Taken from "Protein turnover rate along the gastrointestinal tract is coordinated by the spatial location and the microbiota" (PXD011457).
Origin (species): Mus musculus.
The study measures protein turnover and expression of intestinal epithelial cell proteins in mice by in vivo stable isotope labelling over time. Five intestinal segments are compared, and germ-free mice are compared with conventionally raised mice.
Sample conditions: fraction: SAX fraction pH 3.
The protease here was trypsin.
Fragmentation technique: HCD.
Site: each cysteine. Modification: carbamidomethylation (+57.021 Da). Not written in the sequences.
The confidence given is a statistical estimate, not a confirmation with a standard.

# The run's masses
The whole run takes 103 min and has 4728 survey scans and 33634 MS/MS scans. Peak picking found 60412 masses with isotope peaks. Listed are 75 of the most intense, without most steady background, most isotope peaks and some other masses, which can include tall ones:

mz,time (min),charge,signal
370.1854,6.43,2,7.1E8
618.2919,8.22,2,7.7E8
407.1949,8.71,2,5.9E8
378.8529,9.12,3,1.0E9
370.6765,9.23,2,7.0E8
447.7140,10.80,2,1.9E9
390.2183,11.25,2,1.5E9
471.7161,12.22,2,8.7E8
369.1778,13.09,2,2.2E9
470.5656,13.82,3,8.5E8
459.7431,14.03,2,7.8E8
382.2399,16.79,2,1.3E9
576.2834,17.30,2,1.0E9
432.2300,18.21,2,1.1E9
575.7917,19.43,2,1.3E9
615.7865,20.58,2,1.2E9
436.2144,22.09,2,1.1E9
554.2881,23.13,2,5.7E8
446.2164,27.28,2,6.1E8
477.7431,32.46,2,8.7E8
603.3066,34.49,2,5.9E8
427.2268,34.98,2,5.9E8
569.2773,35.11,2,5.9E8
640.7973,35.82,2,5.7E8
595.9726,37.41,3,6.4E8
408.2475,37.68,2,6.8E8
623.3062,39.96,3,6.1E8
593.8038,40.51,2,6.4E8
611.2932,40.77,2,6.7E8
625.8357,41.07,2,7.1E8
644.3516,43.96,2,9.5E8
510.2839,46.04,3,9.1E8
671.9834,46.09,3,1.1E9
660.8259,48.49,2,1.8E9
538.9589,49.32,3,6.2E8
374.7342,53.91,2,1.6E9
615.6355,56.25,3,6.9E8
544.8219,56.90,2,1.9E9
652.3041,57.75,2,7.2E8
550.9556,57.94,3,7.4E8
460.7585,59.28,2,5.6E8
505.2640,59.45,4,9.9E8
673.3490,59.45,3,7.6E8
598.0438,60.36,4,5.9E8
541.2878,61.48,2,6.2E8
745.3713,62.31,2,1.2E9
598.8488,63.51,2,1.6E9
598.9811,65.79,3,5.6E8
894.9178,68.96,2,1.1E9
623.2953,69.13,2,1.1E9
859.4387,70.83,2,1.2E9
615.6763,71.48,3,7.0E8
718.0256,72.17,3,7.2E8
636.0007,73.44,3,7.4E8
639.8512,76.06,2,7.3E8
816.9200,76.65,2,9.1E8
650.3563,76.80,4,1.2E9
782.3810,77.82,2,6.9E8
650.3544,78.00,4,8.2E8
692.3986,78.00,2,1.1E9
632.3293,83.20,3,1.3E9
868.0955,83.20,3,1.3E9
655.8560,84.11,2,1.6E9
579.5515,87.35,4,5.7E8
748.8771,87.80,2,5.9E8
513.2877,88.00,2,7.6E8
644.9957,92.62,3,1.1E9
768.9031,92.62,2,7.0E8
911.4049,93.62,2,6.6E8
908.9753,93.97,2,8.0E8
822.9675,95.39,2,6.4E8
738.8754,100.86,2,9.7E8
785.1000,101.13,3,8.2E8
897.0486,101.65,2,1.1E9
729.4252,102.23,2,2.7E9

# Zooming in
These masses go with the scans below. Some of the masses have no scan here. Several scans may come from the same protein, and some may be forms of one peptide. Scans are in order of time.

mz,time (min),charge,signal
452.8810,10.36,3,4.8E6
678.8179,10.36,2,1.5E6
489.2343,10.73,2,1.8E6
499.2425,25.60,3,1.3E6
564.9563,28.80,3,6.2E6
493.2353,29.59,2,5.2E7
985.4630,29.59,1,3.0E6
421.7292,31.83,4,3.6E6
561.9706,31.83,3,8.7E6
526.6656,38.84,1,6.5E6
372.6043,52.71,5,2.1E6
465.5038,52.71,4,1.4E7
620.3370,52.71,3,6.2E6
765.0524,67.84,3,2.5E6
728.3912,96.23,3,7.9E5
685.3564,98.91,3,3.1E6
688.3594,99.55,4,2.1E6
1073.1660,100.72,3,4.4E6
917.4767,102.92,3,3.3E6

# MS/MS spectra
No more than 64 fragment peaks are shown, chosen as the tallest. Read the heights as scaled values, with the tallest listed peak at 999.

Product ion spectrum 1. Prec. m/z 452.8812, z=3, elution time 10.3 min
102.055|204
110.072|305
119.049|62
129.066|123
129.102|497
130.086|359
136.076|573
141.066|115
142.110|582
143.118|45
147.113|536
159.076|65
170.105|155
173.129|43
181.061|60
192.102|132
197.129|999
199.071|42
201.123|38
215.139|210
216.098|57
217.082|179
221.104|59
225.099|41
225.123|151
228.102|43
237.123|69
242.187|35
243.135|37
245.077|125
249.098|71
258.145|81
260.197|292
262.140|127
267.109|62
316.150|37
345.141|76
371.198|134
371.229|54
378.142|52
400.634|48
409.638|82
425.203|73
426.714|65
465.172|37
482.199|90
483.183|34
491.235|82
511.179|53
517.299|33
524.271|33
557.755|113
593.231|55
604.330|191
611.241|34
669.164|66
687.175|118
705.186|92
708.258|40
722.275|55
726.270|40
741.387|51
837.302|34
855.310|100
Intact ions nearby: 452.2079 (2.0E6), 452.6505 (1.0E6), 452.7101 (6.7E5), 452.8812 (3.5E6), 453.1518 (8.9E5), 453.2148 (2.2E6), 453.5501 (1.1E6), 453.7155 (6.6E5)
Rank 1: ELDEEHSQELK
Certainty: very high
From: STE20-like serine/threonine-protein kinase (Slk, O54988)
Ion assignments:
a(1)	102.055
immonium H	110.072
y(1)-H2O	129.102
y(1)-NH3	130.086
y(1)	147.113
a(2)	215.139
b(2)-H2O	225.123
y(2)-H2O	242.187
b(2)	243.135
y(2)	260.197
int. SQE	345.141
y(6)++	371.198
y(3)-H2O	371.229
y(7)-H2O++	426.714
int. EHSQ	482.199
int. EEHS	483.183
y(8)-H2O++	491.235
int. DEEH	511.179
y(4)	517.299
y(9)++	557.755
y(5)	604.330
y(6)	741.387

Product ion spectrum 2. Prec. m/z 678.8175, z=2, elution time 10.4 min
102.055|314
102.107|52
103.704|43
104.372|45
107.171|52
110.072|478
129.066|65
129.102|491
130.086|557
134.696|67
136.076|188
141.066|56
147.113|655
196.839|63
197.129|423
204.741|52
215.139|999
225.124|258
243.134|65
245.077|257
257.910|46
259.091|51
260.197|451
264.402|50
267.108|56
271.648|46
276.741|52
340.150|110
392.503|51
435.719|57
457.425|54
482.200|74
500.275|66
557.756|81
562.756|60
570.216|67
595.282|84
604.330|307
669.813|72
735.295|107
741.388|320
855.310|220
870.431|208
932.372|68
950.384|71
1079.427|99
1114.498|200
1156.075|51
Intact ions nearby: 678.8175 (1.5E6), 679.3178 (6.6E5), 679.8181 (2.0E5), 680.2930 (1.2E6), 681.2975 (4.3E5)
The same neutral mass as scan 1, at another charge and at about the same time. The peaks in common include scan 1's b(2), y(1), y(2), y(5), y(6) and y(9)++.
Rank 1: ELDEEHSQELK
Certainty: very high
From: STE20-like serine/threonine-protein kinase (Slk, O54988)
Ion assignments:
a(1)	102.055
immonium H	110.072
y(1)-H2O	129.102
y(1)-NH3	130.086
y(1)	147.113
a(2)	215.139
b(2)-H2O	225.124
b(2)	243.134
int. DE	245.077
int. EE	259.091
y(2)	260.197
int. EH	267.108
b(3)-H2O	340.150
y(7)++	435.719
int. EHSQ	482.200
y(4)-NH3	500.275
y(9)++	557.756
y(5)	604.330
prec-H2O++	669.813
b(6)-H2O	735.295
y(6)	741.388
y(7)	870.431
b(8)-H2O	950.384
b(9)-H2O	1079.427
y(9)	1114.498

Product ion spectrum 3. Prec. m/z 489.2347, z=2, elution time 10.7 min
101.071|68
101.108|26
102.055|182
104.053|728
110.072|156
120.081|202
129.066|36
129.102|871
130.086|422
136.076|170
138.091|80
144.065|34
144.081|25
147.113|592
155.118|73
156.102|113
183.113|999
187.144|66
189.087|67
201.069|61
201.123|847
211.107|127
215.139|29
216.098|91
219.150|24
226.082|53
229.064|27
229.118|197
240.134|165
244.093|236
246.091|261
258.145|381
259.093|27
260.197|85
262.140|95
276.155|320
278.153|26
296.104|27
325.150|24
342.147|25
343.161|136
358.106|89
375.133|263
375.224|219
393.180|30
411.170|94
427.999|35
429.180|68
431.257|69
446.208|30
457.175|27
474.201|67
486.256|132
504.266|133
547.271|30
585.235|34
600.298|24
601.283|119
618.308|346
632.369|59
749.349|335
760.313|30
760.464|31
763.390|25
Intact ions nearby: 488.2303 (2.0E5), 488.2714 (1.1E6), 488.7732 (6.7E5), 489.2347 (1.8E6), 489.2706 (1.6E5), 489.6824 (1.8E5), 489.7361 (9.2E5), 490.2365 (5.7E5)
Rank 1: EVMNEVEK
Certainty: very high
From: STE20-like serine/threonine-protein kinase (Slk, O54988)
Ion assignments:
immonium K	101.108
a(1)	102.055
immonium M	104.053
y(1)-H2O	129.102
y(1)-NH3	130.086
y(1)	147.113
a(2)	201.123
b(2)-H2O	211.107
int. NE-CO	216.098
int. NE-H2O	226.082
b(2)	229.118
int. NE	244.093
int. MN	246.091
y(2)-H2O	258.145
y(2)	276.155
int. NEV-H2O	325.150
b(3)-H2O	342.147
int. NEV	343.161
int. MNE	375.133
y(3)	375.224
a(4)	446.208
b(4)-NH3	457.175
b(4)	474.201
y(4)-H2O	486.256
y(4)	504.266
b(5)-H2O	585.235
y(5)-H2O	600.298
y(5)-NH3	601.283
y(5)	618.308
y(6)	749.349

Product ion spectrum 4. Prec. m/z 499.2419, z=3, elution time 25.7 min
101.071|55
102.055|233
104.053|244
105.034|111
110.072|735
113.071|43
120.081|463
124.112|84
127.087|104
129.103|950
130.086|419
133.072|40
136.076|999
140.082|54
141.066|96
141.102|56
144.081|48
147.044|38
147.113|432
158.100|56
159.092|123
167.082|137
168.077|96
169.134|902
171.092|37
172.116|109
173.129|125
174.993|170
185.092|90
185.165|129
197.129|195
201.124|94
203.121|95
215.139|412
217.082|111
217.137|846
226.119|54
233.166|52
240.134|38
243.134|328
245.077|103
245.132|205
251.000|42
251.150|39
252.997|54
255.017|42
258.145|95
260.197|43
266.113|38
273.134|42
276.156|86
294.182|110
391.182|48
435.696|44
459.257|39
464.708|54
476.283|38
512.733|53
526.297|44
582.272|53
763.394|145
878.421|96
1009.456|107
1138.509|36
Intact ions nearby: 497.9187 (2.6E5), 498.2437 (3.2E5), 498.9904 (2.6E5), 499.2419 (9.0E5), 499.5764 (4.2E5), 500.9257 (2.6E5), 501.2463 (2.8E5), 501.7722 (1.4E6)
Rank 1: LMIEMDGTENKSK
Certainty: very high
From: Alpha-enolase (Eno1, P17182)
Ion assignments:
immonium E	102.055
immonium M	104.053
y(1)-H2O	129.103
y(1)-NH3	130.086
y(1)	147.113
a(2)	217.137
b(2)	245.132
y(4)-NH3	459.257
y(4)	476.283
y(7)	763.394
y(8)	878.421
y(9)	1009.456
y(10)	1138.509

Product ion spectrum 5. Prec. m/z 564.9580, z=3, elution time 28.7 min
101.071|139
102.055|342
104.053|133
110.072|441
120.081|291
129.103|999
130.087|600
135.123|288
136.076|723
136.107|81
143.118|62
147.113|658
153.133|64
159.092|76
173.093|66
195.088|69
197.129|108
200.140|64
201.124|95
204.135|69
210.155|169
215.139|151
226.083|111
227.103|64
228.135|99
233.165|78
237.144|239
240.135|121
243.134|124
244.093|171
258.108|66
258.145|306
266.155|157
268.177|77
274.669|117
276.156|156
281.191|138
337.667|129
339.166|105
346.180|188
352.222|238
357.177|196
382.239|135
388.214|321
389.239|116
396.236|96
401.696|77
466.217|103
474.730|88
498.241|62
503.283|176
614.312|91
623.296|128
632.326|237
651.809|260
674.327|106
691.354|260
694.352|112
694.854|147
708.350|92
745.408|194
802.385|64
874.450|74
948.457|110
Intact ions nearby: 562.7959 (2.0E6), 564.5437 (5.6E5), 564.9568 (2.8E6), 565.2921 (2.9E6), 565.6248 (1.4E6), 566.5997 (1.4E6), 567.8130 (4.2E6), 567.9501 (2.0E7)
Rank 1: KRQYDQEIENLEK
Certainty: very high
From: STE20-like serine/threonine-protein kinase (Slk, O54988)
Ion assignments:
immonium Q	101.071
immonium E	102.055
y(1)-H2O	129.103
y(1)-NH3	130.087
immonium Y	136.076
y(1)	147.113
y(2)-H2O	258.145
b(2)-NH3	268.177
y(2)	276.156
b(5)-NH3++	337.667
int. IEN-H2O	339.166
b(5)++	346.180
int. IEN	357.177
y(3)	389.239
b(3)-NH3	396.236
b(6)-NH3++	401.696
b(7)-NH3++	466.217
b(7)++	474.730
y(4)	503.283
y(5)-H2O	614.312
y(5)	632.326
b(5)-NH3	674.327
b(5)	691.354
y(6)	745.408
b(6)-NH3	802.385
y(7)	874.450
b(7)	948.457

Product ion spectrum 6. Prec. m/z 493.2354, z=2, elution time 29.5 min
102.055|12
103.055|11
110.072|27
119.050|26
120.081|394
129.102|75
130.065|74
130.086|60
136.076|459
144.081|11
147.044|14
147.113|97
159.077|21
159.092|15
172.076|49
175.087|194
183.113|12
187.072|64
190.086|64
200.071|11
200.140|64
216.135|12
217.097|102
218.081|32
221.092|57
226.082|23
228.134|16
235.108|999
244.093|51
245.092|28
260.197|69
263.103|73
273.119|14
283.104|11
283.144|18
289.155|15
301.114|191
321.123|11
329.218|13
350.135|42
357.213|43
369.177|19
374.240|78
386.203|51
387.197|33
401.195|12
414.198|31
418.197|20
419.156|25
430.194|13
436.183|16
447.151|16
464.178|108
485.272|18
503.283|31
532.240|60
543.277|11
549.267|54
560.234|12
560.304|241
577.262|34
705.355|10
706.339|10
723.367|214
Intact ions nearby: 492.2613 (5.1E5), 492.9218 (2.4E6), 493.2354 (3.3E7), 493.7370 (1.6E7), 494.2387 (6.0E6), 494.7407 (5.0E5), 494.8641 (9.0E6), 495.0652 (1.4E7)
Rank 1: DFYGENIK
Certainty: very high
From: Aldehyde dehydrogenase family 3 member A2 (Aldh3a2, P47740)
Ion assignments:
immonium E	102.055
immonium F	120.081
y(1)-H2O	129.102
y(1)-NH3	130.086
immonium Y	136.076
y(1)	147.113
int. GE-CO	159.077
int. GE	187.072
int. NI-CO	200.140
int. YG	221.092
int. EN-H2O	226.082
int. NI	228.134
a(2)	235.108
int. EN	244.093
b(2)-H2O	245.092
y(2)	260.197
b(2)	263.103
int. GEN-H2O	283.104
int. GEN	301.114
int. YGE	350.135
y(3)-NH3	357.213
y(3)	374.240
int. GENI	414.198
int. YGEN	464.178
y(4)-H2O	485.272
y(4)	503.283
y(5)-NH3	543.277
y(5)	560.304
y(6)-H2O	705.355
y(6)-NH3	706.339
y(6)	723.367

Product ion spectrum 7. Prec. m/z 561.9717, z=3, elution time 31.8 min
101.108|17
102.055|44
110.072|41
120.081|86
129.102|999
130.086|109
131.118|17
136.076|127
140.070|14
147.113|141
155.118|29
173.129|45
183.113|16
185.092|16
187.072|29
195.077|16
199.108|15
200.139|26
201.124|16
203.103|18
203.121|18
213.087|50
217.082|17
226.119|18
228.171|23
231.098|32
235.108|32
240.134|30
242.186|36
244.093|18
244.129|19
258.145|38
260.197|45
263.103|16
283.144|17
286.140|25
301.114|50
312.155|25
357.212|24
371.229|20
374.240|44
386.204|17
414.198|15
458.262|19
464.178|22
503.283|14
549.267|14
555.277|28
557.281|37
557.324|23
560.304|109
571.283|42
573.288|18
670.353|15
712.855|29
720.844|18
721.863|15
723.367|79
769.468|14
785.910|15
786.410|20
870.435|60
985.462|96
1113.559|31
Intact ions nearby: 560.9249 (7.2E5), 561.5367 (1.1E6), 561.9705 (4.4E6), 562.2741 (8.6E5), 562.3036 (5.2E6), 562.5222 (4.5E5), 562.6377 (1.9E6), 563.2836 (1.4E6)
Relative to scan 6, this peptide measures about 698.44 Da heavier. The peaks in common include scan 6's y(1), y(2), y(3), y(4), y(5) and y(6).
Rank 1: IKETVKDFYGENIK
Certainty: very high
From: Aldehyde dehydrogenase family 3 member A2 (Aldh3a2, P47740)
Ion assignments:
immonium K	101.108
immonium E	102.055
immonium F	120.081
y(1)-H2O	129.102
y(1)-NH3	130.086
immonium Y	136.076
y(1)	147.113
b(2)	242.186
y(2)	260.197
int. GEN	301.114
y(3)-NH3	357.212
b(3)	371.229
y(3)	374.240
int. GENI	414.198
int. KETV	458.262
int. YGEN	464.178
y(4)	503.283
y(9)++	557.281
y(5)	560.304
b(12)++	712.855
y(12)++	721.863
y(6)	723.367
y(13)++	785.910
y(13)++ M+1	786.410
y(7)	870.435
y(8)	985.462
y(9)	1113.559

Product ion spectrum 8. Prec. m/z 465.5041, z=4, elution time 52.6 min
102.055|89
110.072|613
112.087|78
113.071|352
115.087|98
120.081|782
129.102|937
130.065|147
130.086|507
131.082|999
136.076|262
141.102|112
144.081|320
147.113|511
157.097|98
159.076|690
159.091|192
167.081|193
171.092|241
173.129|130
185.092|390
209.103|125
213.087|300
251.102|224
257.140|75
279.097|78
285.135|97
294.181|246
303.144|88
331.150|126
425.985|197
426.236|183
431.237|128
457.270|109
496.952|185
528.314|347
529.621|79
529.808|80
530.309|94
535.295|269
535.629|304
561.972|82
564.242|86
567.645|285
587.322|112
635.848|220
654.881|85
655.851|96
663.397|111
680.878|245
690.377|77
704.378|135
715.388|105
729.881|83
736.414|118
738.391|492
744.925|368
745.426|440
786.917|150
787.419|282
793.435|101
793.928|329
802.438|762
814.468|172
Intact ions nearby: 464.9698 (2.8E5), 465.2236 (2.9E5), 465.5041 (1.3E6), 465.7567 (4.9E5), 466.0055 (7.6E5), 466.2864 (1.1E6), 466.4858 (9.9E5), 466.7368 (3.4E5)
Rank 1: ASPDYERIINLRHFK
Certainty: very high
From: Aldehyde dehydrogenase family 3 member A2 (Aldh3a2, P47740)
Ion assignments:
immonium E	102.055
immonium H	110.072
immonium R-NH3	112.087
immonium F	120.081
y(1)-H2O	129.102
y(1)-NH3	130.086
a(2)	131.082
immonium Y	136.076
y(1)	147.113
int. SP-CO	157.097
b(2)	159.076
int. SP-H2O	167.081
int. SP	185.092
int. PD	213.087
int. DY-CO	251.102
int. HF-CO	257.140
int. DY	279.097
int. HF	285.135
y(2)	294.181
y(13)++++	425.985
y(13)++++ M+1	426.236
y(3)	431.237
y(11)+++	496.952
y(12)+++	535.295
y(12)+++ M+1	535.629
int. DYER	564.242
y(13)+++	567.645
y(10)-NH3++	654.881
y(10)++	663.397
y(11)-NH3++	736.414
y(11)++	744.925
y(11)++ M+1	745.426
y(12)-H2O++	793.435
y(12)-NH3++	793.928
y(12)++	802.438
y(6)	814.468

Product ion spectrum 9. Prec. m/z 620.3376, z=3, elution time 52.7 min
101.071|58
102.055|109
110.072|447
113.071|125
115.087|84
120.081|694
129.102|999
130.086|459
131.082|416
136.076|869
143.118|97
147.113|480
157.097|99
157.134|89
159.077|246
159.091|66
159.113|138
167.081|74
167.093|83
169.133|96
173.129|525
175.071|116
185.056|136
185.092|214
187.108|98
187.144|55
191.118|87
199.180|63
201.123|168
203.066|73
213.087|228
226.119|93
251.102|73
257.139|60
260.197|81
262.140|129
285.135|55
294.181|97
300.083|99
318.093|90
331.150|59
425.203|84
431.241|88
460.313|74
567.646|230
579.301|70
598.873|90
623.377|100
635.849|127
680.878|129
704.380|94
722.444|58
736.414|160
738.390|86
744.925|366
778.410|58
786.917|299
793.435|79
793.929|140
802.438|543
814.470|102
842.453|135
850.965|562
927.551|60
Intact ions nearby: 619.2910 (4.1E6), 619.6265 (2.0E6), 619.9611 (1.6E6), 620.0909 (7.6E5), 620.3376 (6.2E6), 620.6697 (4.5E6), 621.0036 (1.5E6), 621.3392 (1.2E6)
The same neutral mass as scan 8, in a different charge state and at about the same time. Recurring here: that scan's b(2), y(1), y(2), y(3), y(6), y(11)++, y(12)++ and y(13)+++.
Rank 1: ASPDYERIINLRHFK
Certainty: very high
From: Aldehyde dehydrogenase family 3 member A2 (Aldh3a2, P47740)
Ion assignments:
immonium E	102.055
immonium H	110.072
immonium F	120.081
y(1)-H2O	129.102
y(1)-NH3	130.086
a(2)	131.082
immonium Y	136.076
y(1)	147.113
int. SP-CO	157.097
b(2)	159.077
int. SP-H2O	167.081
int. SP	185.092
int. PD	213.087
int. HF-CO	257.139
int. HF	285.135
y(2)	294.181
y(3)	431.241
y(13)+++	567.646
y(9)++	598.873
y(11)-NH3++	736.414
y(11)++	744.925
y(12)-H2O++	793.435
y(12)-NH3++	793.929
y(12)++	802.438
y(6)	814.470
y(13)-NH3++	842.453
y(13)++	850.965
y(7)	927.551

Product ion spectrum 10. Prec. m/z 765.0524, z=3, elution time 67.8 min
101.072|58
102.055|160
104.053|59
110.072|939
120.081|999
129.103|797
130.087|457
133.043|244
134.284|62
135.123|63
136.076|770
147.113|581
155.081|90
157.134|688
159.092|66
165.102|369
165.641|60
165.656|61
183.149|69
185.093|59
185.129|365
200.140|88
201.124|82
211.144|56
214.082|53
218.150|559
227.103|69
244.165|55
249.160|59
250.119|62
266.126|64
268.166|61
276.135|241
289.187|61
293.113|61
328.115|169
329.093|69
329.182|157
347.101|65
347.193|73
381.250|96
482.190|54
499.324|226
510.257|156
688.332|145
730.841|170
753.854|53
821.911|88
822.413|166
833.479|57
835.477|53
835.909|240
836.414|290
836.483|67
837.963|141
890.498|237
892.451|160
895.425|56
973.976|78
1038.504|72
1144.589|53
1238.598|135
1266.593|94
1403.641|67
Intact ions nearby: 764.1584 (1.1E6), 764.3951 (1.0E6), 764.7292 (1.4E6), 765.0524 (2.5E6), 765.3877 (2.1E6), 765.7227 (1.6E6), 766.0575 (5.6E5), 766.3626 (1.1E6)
Rank 1: FQEGERVLCFHGPLLYEAK
Certainty: very high
From: Mortality factor 4-like protein 1 (Morf4l1, P60762)
Ion assignments:
immonium Q	101.072
immonium E	102.055
immonium H	110.072
immonium F	120.081
y(1)-H2O	129.103
y(1)-NH3	130.087
immonium C(cam)	133.043
immonium Y	136.076
y(1)	147.113
int. GP	155.081
int. PL-CO	183.149
y(2)-H2O	200.140
y(2)-NH3	201.124
int. PL	211.144
y(2)	218.150
int. GPL	268.166
b(2)	276.135
int. YE	293.113
y(3)-H2O	329.182
y(3)	347.193
int. GPLL	381.250
y(4)	510.257
b(12)++	730.841
y(7)	833.479
b(14)++	835.909
b(14)++ M+1	836.414
y(8)	890.498
b(15)++	892.451
b(16)++	973.976
b(17)++	1038.504
a(10)	1238.598
b(10)	1266.593
b(11)	1403.641

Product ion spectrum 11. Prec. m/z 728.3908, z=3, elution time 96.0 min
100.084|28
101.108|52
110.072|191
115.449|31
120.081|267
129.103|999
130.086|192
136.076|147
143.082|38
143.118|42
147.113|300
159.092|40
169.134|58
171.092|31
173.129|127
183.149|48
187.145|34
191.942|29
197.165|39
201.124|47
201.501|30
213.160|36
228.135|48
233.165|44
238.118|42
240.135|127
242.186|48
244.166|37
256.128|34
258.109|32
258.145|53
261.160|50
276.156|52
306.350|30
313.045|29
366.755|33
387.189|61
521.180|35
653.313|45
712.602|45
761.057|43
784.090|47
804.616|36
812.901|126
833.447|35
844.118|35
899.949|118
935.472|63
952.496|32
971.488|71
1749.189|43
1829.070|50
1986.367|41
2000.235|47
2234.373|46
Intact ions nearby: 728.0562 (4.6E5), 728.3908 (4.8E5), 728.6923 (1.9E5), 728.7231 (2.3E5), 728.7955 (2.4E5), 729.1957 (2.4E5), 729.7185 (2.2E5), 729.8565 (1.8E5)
Rank 1: KLAADAGTFLSRAVQFTEEK at M+1
Certainty: high
From: Endophilin-B1 (Sh3glb1, Q9JK48)
Ion assignments:
a(1)	101.108
immonium F	120.081
y(1)-H2O	129.103
y(1)-NH3	130.086
y(1)	147.113
b(2)	242.186
int. AAD	258.109
y(2)-H2O	258.145
y(2)	276.156
y(3)-H2O	387.189
y(5)	653.313
y(16)++	899.949
y(17)++	935.472

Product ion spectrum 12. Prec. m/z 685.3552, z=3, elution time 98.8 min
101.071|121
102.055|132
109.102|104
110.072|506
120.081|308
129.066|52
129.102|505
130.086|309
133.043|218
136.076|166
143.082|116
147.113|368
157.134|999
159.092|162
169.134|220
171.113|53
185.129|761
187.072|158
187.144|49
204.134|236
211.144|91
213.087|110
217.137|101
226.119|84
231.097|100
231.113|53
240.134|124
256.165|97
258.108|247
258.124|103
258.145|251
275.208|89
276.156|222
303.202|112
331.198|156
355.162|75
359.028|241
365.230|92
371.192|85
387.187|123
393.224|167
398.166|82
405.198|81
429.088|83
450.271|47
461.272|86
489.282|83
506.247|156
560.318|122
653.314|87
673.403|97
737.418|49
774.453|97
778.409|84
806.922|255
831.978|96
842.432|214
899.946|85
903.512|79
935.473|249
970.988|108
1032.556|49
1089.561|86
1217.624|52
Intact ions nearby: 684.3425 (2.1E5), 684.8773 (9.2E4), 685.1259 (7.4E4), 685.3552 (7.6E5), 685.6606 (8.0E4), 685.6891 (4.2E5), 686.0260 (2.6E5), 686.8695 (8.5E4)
Rank 1: LAADAGTFLSRAVQFTEEK
Certainty: very high
From: Endophilin-B1 (Sh3glb1, Q9JK48)
Ion assignments:
immonium Q	101.071
immonium E	102.055
immonium F	120.081
int. AG	129.066
y(1)-H2O	129.102
y(1)-NH3	130.086
int. AA	143.082
y(1)	147.113
a(2)	157.134
int. AV	171.113
b(2)	185.129
int. AD	187.072
int. TE-H2O	213.087
int. TE	231.097
b(3)	256.165
int. AAD	258.108
y(2)-H2O	258.145
y(2)	276.156
b(4)	371.192
y(3)-H2O	387.187
y(3)	405.198
y(4)	506.247
y(5)	653.314
y(13)++	778.409
y(14)++	806.922
y(15)++	842.432
y(16)++	899.946
y(17)++	935.473
y(18)++	970.988
y(9)-H2O	1089.561

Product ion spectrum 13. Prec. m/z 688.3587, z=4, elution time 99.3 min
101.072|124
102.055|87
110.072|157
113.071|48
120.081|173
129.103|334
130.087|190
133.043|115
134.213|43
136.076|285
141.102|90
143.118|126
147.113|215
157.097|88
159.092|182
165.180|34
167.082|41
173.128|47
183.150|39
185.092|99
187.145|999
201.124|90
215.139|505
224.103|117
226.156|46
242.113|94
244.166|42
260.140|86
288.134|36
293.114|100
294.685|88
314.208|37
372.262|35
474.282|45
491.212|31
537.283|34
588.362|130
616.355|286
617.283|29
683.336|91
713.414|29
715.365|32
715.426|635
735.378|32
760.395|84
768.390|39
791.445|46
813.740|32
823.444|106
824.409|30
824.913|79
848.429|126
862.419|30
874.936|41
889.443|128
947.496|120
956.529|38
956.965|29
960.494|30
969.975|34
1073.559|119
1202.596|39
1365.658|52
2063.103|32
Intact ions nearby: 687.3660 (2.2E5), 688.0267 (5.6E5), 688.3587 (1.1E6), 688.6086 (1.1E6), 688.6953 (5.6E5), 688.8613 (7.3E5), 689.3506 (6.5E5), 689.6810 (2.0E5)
Rank 1: GLFRAAVPSGASTGIYEALELRDNDK
Certainty: very high
From: Alpha-enolase (Eno1, P17182)
Ion assignments:
immonium E	102.055
immonium F	120.081
y(1)-H2O	129.103
y(1)-NH3	130.087
immonium Y	136.076
a(2)	143.118
y(1)	147.113
int. PSG-H2O	224.103
int. PSG	242.113
b(4)	474.282
y(4)	491.212
y(9)++	537.283
a(6)	588.362
b(6)	616.355
y(11)++	683.336
b(7)	715.426
y(6)	760.395
y(13)++	768.390
y(15)++	862.419
y(7)	889.443
b(10)	956.529
y(18)++	969.975
y(9)	1073.559
y(10)	1202.596
y(11)	1365.658

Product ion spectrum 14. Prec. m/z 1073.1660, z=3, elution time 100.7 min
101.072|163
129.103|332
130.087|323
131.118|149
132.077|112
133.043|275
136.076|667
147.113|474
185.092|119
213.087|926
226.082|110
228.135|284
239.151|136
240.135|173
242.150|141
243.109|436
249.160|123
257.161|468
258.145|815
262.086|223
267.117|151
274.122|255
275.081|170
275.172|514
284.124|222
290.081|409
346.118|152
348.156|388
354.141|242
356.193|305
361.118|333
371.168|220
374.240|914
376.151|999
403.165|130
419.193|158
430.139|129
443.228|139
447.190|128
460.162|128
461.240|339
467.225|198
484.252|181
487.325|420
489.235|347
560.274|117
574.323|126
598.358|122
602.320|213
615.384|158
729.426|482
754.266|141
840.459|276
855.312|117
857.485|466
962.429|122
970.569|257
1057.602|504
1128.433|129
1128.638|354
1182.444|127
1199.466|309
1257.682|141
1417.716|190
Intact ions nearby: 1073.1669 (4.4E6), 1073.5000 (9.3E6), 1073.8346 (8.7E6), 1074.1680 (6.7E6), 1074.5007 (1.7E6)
Rank 1: YMNCGQTCIAPDYILCEASLQNQIVQK
Certainty: very high
From: Aldehyde dehydrogenase family 3 member A2 (Aldh3a2, P47740)
Ion assignments:
immonium Q	101.072
y(1)-H2O	129.103
y(1)-NH3	130.087
immonium C(cam)	133.043
immonium Y	136.076
y(1)	147.113
int. PD-CO	185.092
int. PD	213.087
int. VQ	228.135
int. LQ	242.150
int. QN	243.109
y(2)-H2O	257.161
y(2)-NH3	258.145
int. TC	262.086
a(2)	267.117
int. CI	274.122
int. NC	275.081
y(2)	275.172
int. APD	284.124
int. CE	290.081
int. CGQ	346.118
int. LQN	356.193
int. CEA	361.118
int. QNQ	371.168
y(3)	374.240
int. PDY	376.151
int. LCE	403.165
int. SLQN	443.228
int. APDY	447.190
int. NCGQ	460.162
int. LQNQ	484.252
y(4)	487.325
int. PDYI	489.235
y(5)-NH3	598.358
int. PDYIL	602.320
y(5)	615.384
y(6)	729.426
b(6)	754.266
y(7)-NH3	840.459
b(7)	855.312
y(7)	857.485
y(8)	970.569
y(9)	1057.602
b(9)	1128.433
y(10)	1128.638
b(10)-NH3	1182.444
b(10)	1199.466
y(11)	1257.682
y(12)	1417.716

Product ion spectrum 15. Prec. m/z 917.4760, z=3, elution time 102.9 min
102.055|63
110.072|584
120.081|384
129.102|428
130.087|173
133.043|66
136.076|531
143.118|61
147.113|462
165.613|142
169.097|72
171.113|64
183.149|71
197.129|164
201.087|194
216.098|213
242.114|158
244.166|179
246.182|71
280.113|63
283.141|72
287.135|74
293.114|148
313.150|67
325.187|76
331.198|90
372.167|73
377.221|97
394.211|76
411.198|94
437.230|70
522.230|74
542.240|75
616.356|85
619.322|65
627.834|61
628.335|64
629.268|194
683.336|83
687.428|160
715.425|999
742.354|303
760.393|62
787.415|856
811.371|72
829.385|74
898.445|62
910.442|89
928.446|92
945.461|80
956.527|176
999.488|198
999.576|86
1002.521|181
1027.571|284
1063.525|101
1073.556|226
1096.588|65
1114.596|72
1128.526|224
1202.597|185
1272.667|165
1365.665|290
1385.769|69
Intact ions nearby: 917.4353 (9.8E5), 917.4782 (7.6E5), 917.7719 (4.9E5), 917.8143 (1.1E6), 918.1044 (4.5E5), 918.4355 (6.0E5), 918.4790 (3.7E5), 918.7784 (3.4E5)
Same neutral mass as scan 13, at another charge, but 4 min later. The peaks in common include scan 13's b(7), b(10), y(1), y(6), y(9), y(10), y(11) and y(11)++.
Rank 1: GLFRAAVPSGASTGIYEALELRDNDK
Certainty: very high
From: Alpha-enolase (Eno1, P17182)
Ion assignments:
immonium E	102.055
immonium F	120.081
y(1)-H2O	129.102
y(1)-NH3	130.087
immonium Y	136.076
a(2)	143.118
y(1)	147.113
b(2)	171.113
int. VP	197.129
int. EA	201.087
int. SGA	216.098
int. PSG	242.114
int. YE	293.114
int. PSGA	313.150
b(6)	616.356
b(14)-H2O++	627.834
b(14)-H2O++ M+1	628.335
y(11)++	683.336
a(7)	687.428
b(7)	715.425
y(6)	760.393
b(10)	956.527
a(11)	999.576
y(8)	1002.521
b(11)	1027.571
y(9)	1073.556
b(12)-H2O	1096.588
b(12)	1114.596
y(10)	1202.597
b(14)	1272.667
y(11)	1365.665

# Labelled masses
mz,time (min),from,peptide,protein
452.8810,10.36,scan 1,ELDEEHSQELK,Slk
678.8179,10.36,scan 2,ELDEEHSQELK,Slk
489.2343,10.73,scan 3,EVMNEVEK,Slk
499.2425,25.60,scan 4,LMIEMDGTENKSK,Eno1
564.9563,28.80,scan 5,KRQYDQEIENLEK,Slk
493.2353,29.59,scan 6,DFYGENIK,Aldh3a2
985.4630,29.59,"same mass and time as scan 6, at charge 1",DFYGENIK,Aldh3a2
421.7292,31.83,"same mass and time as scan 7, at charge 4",IKETVKDFYGENIK,Aldh3a2
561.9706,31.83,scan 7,IKETVKDFYGENIK,Aldh3a2
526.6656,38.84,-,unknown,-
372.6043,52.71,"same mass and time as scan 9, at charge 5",ASPDYERIINLRHFK,Aldh3a2
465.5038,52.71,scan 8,ASPDYERIINLRHFK,Aldh3a2
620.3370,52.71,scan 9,ASPDYERIINLRHFK,Aldh3a2
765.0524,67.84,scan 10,FQEGERVLCFHGPLLYEAK,Morf4l1
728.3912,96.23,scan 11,KLAADAGTFLSRAVQFTEEK at M+1,Sh3glb1
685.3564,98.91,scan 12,LAADAGTFLSRAVQFTEEK,Sh3glb1
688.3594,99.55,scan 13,GLFRAAVPSGASTGIYEALELRDNDK,Eno1
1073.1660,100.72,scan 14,YMNCGQTCIAPDYILCEASLQNQIVQK,Aldh3a2
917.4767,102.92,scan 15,GLFRAAVPSGASTGIYEALELRDNDK,Eno1

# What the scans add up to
- Scans 1, 2, 3 and 5: 3 peptides of STE20-like serine/threonine-protein kinase (Slk, O54988). These scans cover residues 869-881, 926-933 and 1164-1174 of its 1233 residues.
- Scans 4, 13 and 15: 2 peptides of Alpha-enolase (Eno1, P17182). These scans cover residues 29-54 and 93-105 of its 434 residues.
- Scans 6, 7, 8, 9 and 14: 4 peptides of Aldehyde dehydrogenase family 3 member A2 (Aldh3a2, P47740). These scans cover residues 234-289 of its 484 residues.
- Scans 11 and 12: 2 peptides of Endophilin-B1 (Sh3glb1, Q9JK48). These scans cover residues 10-29 of its 365 residues.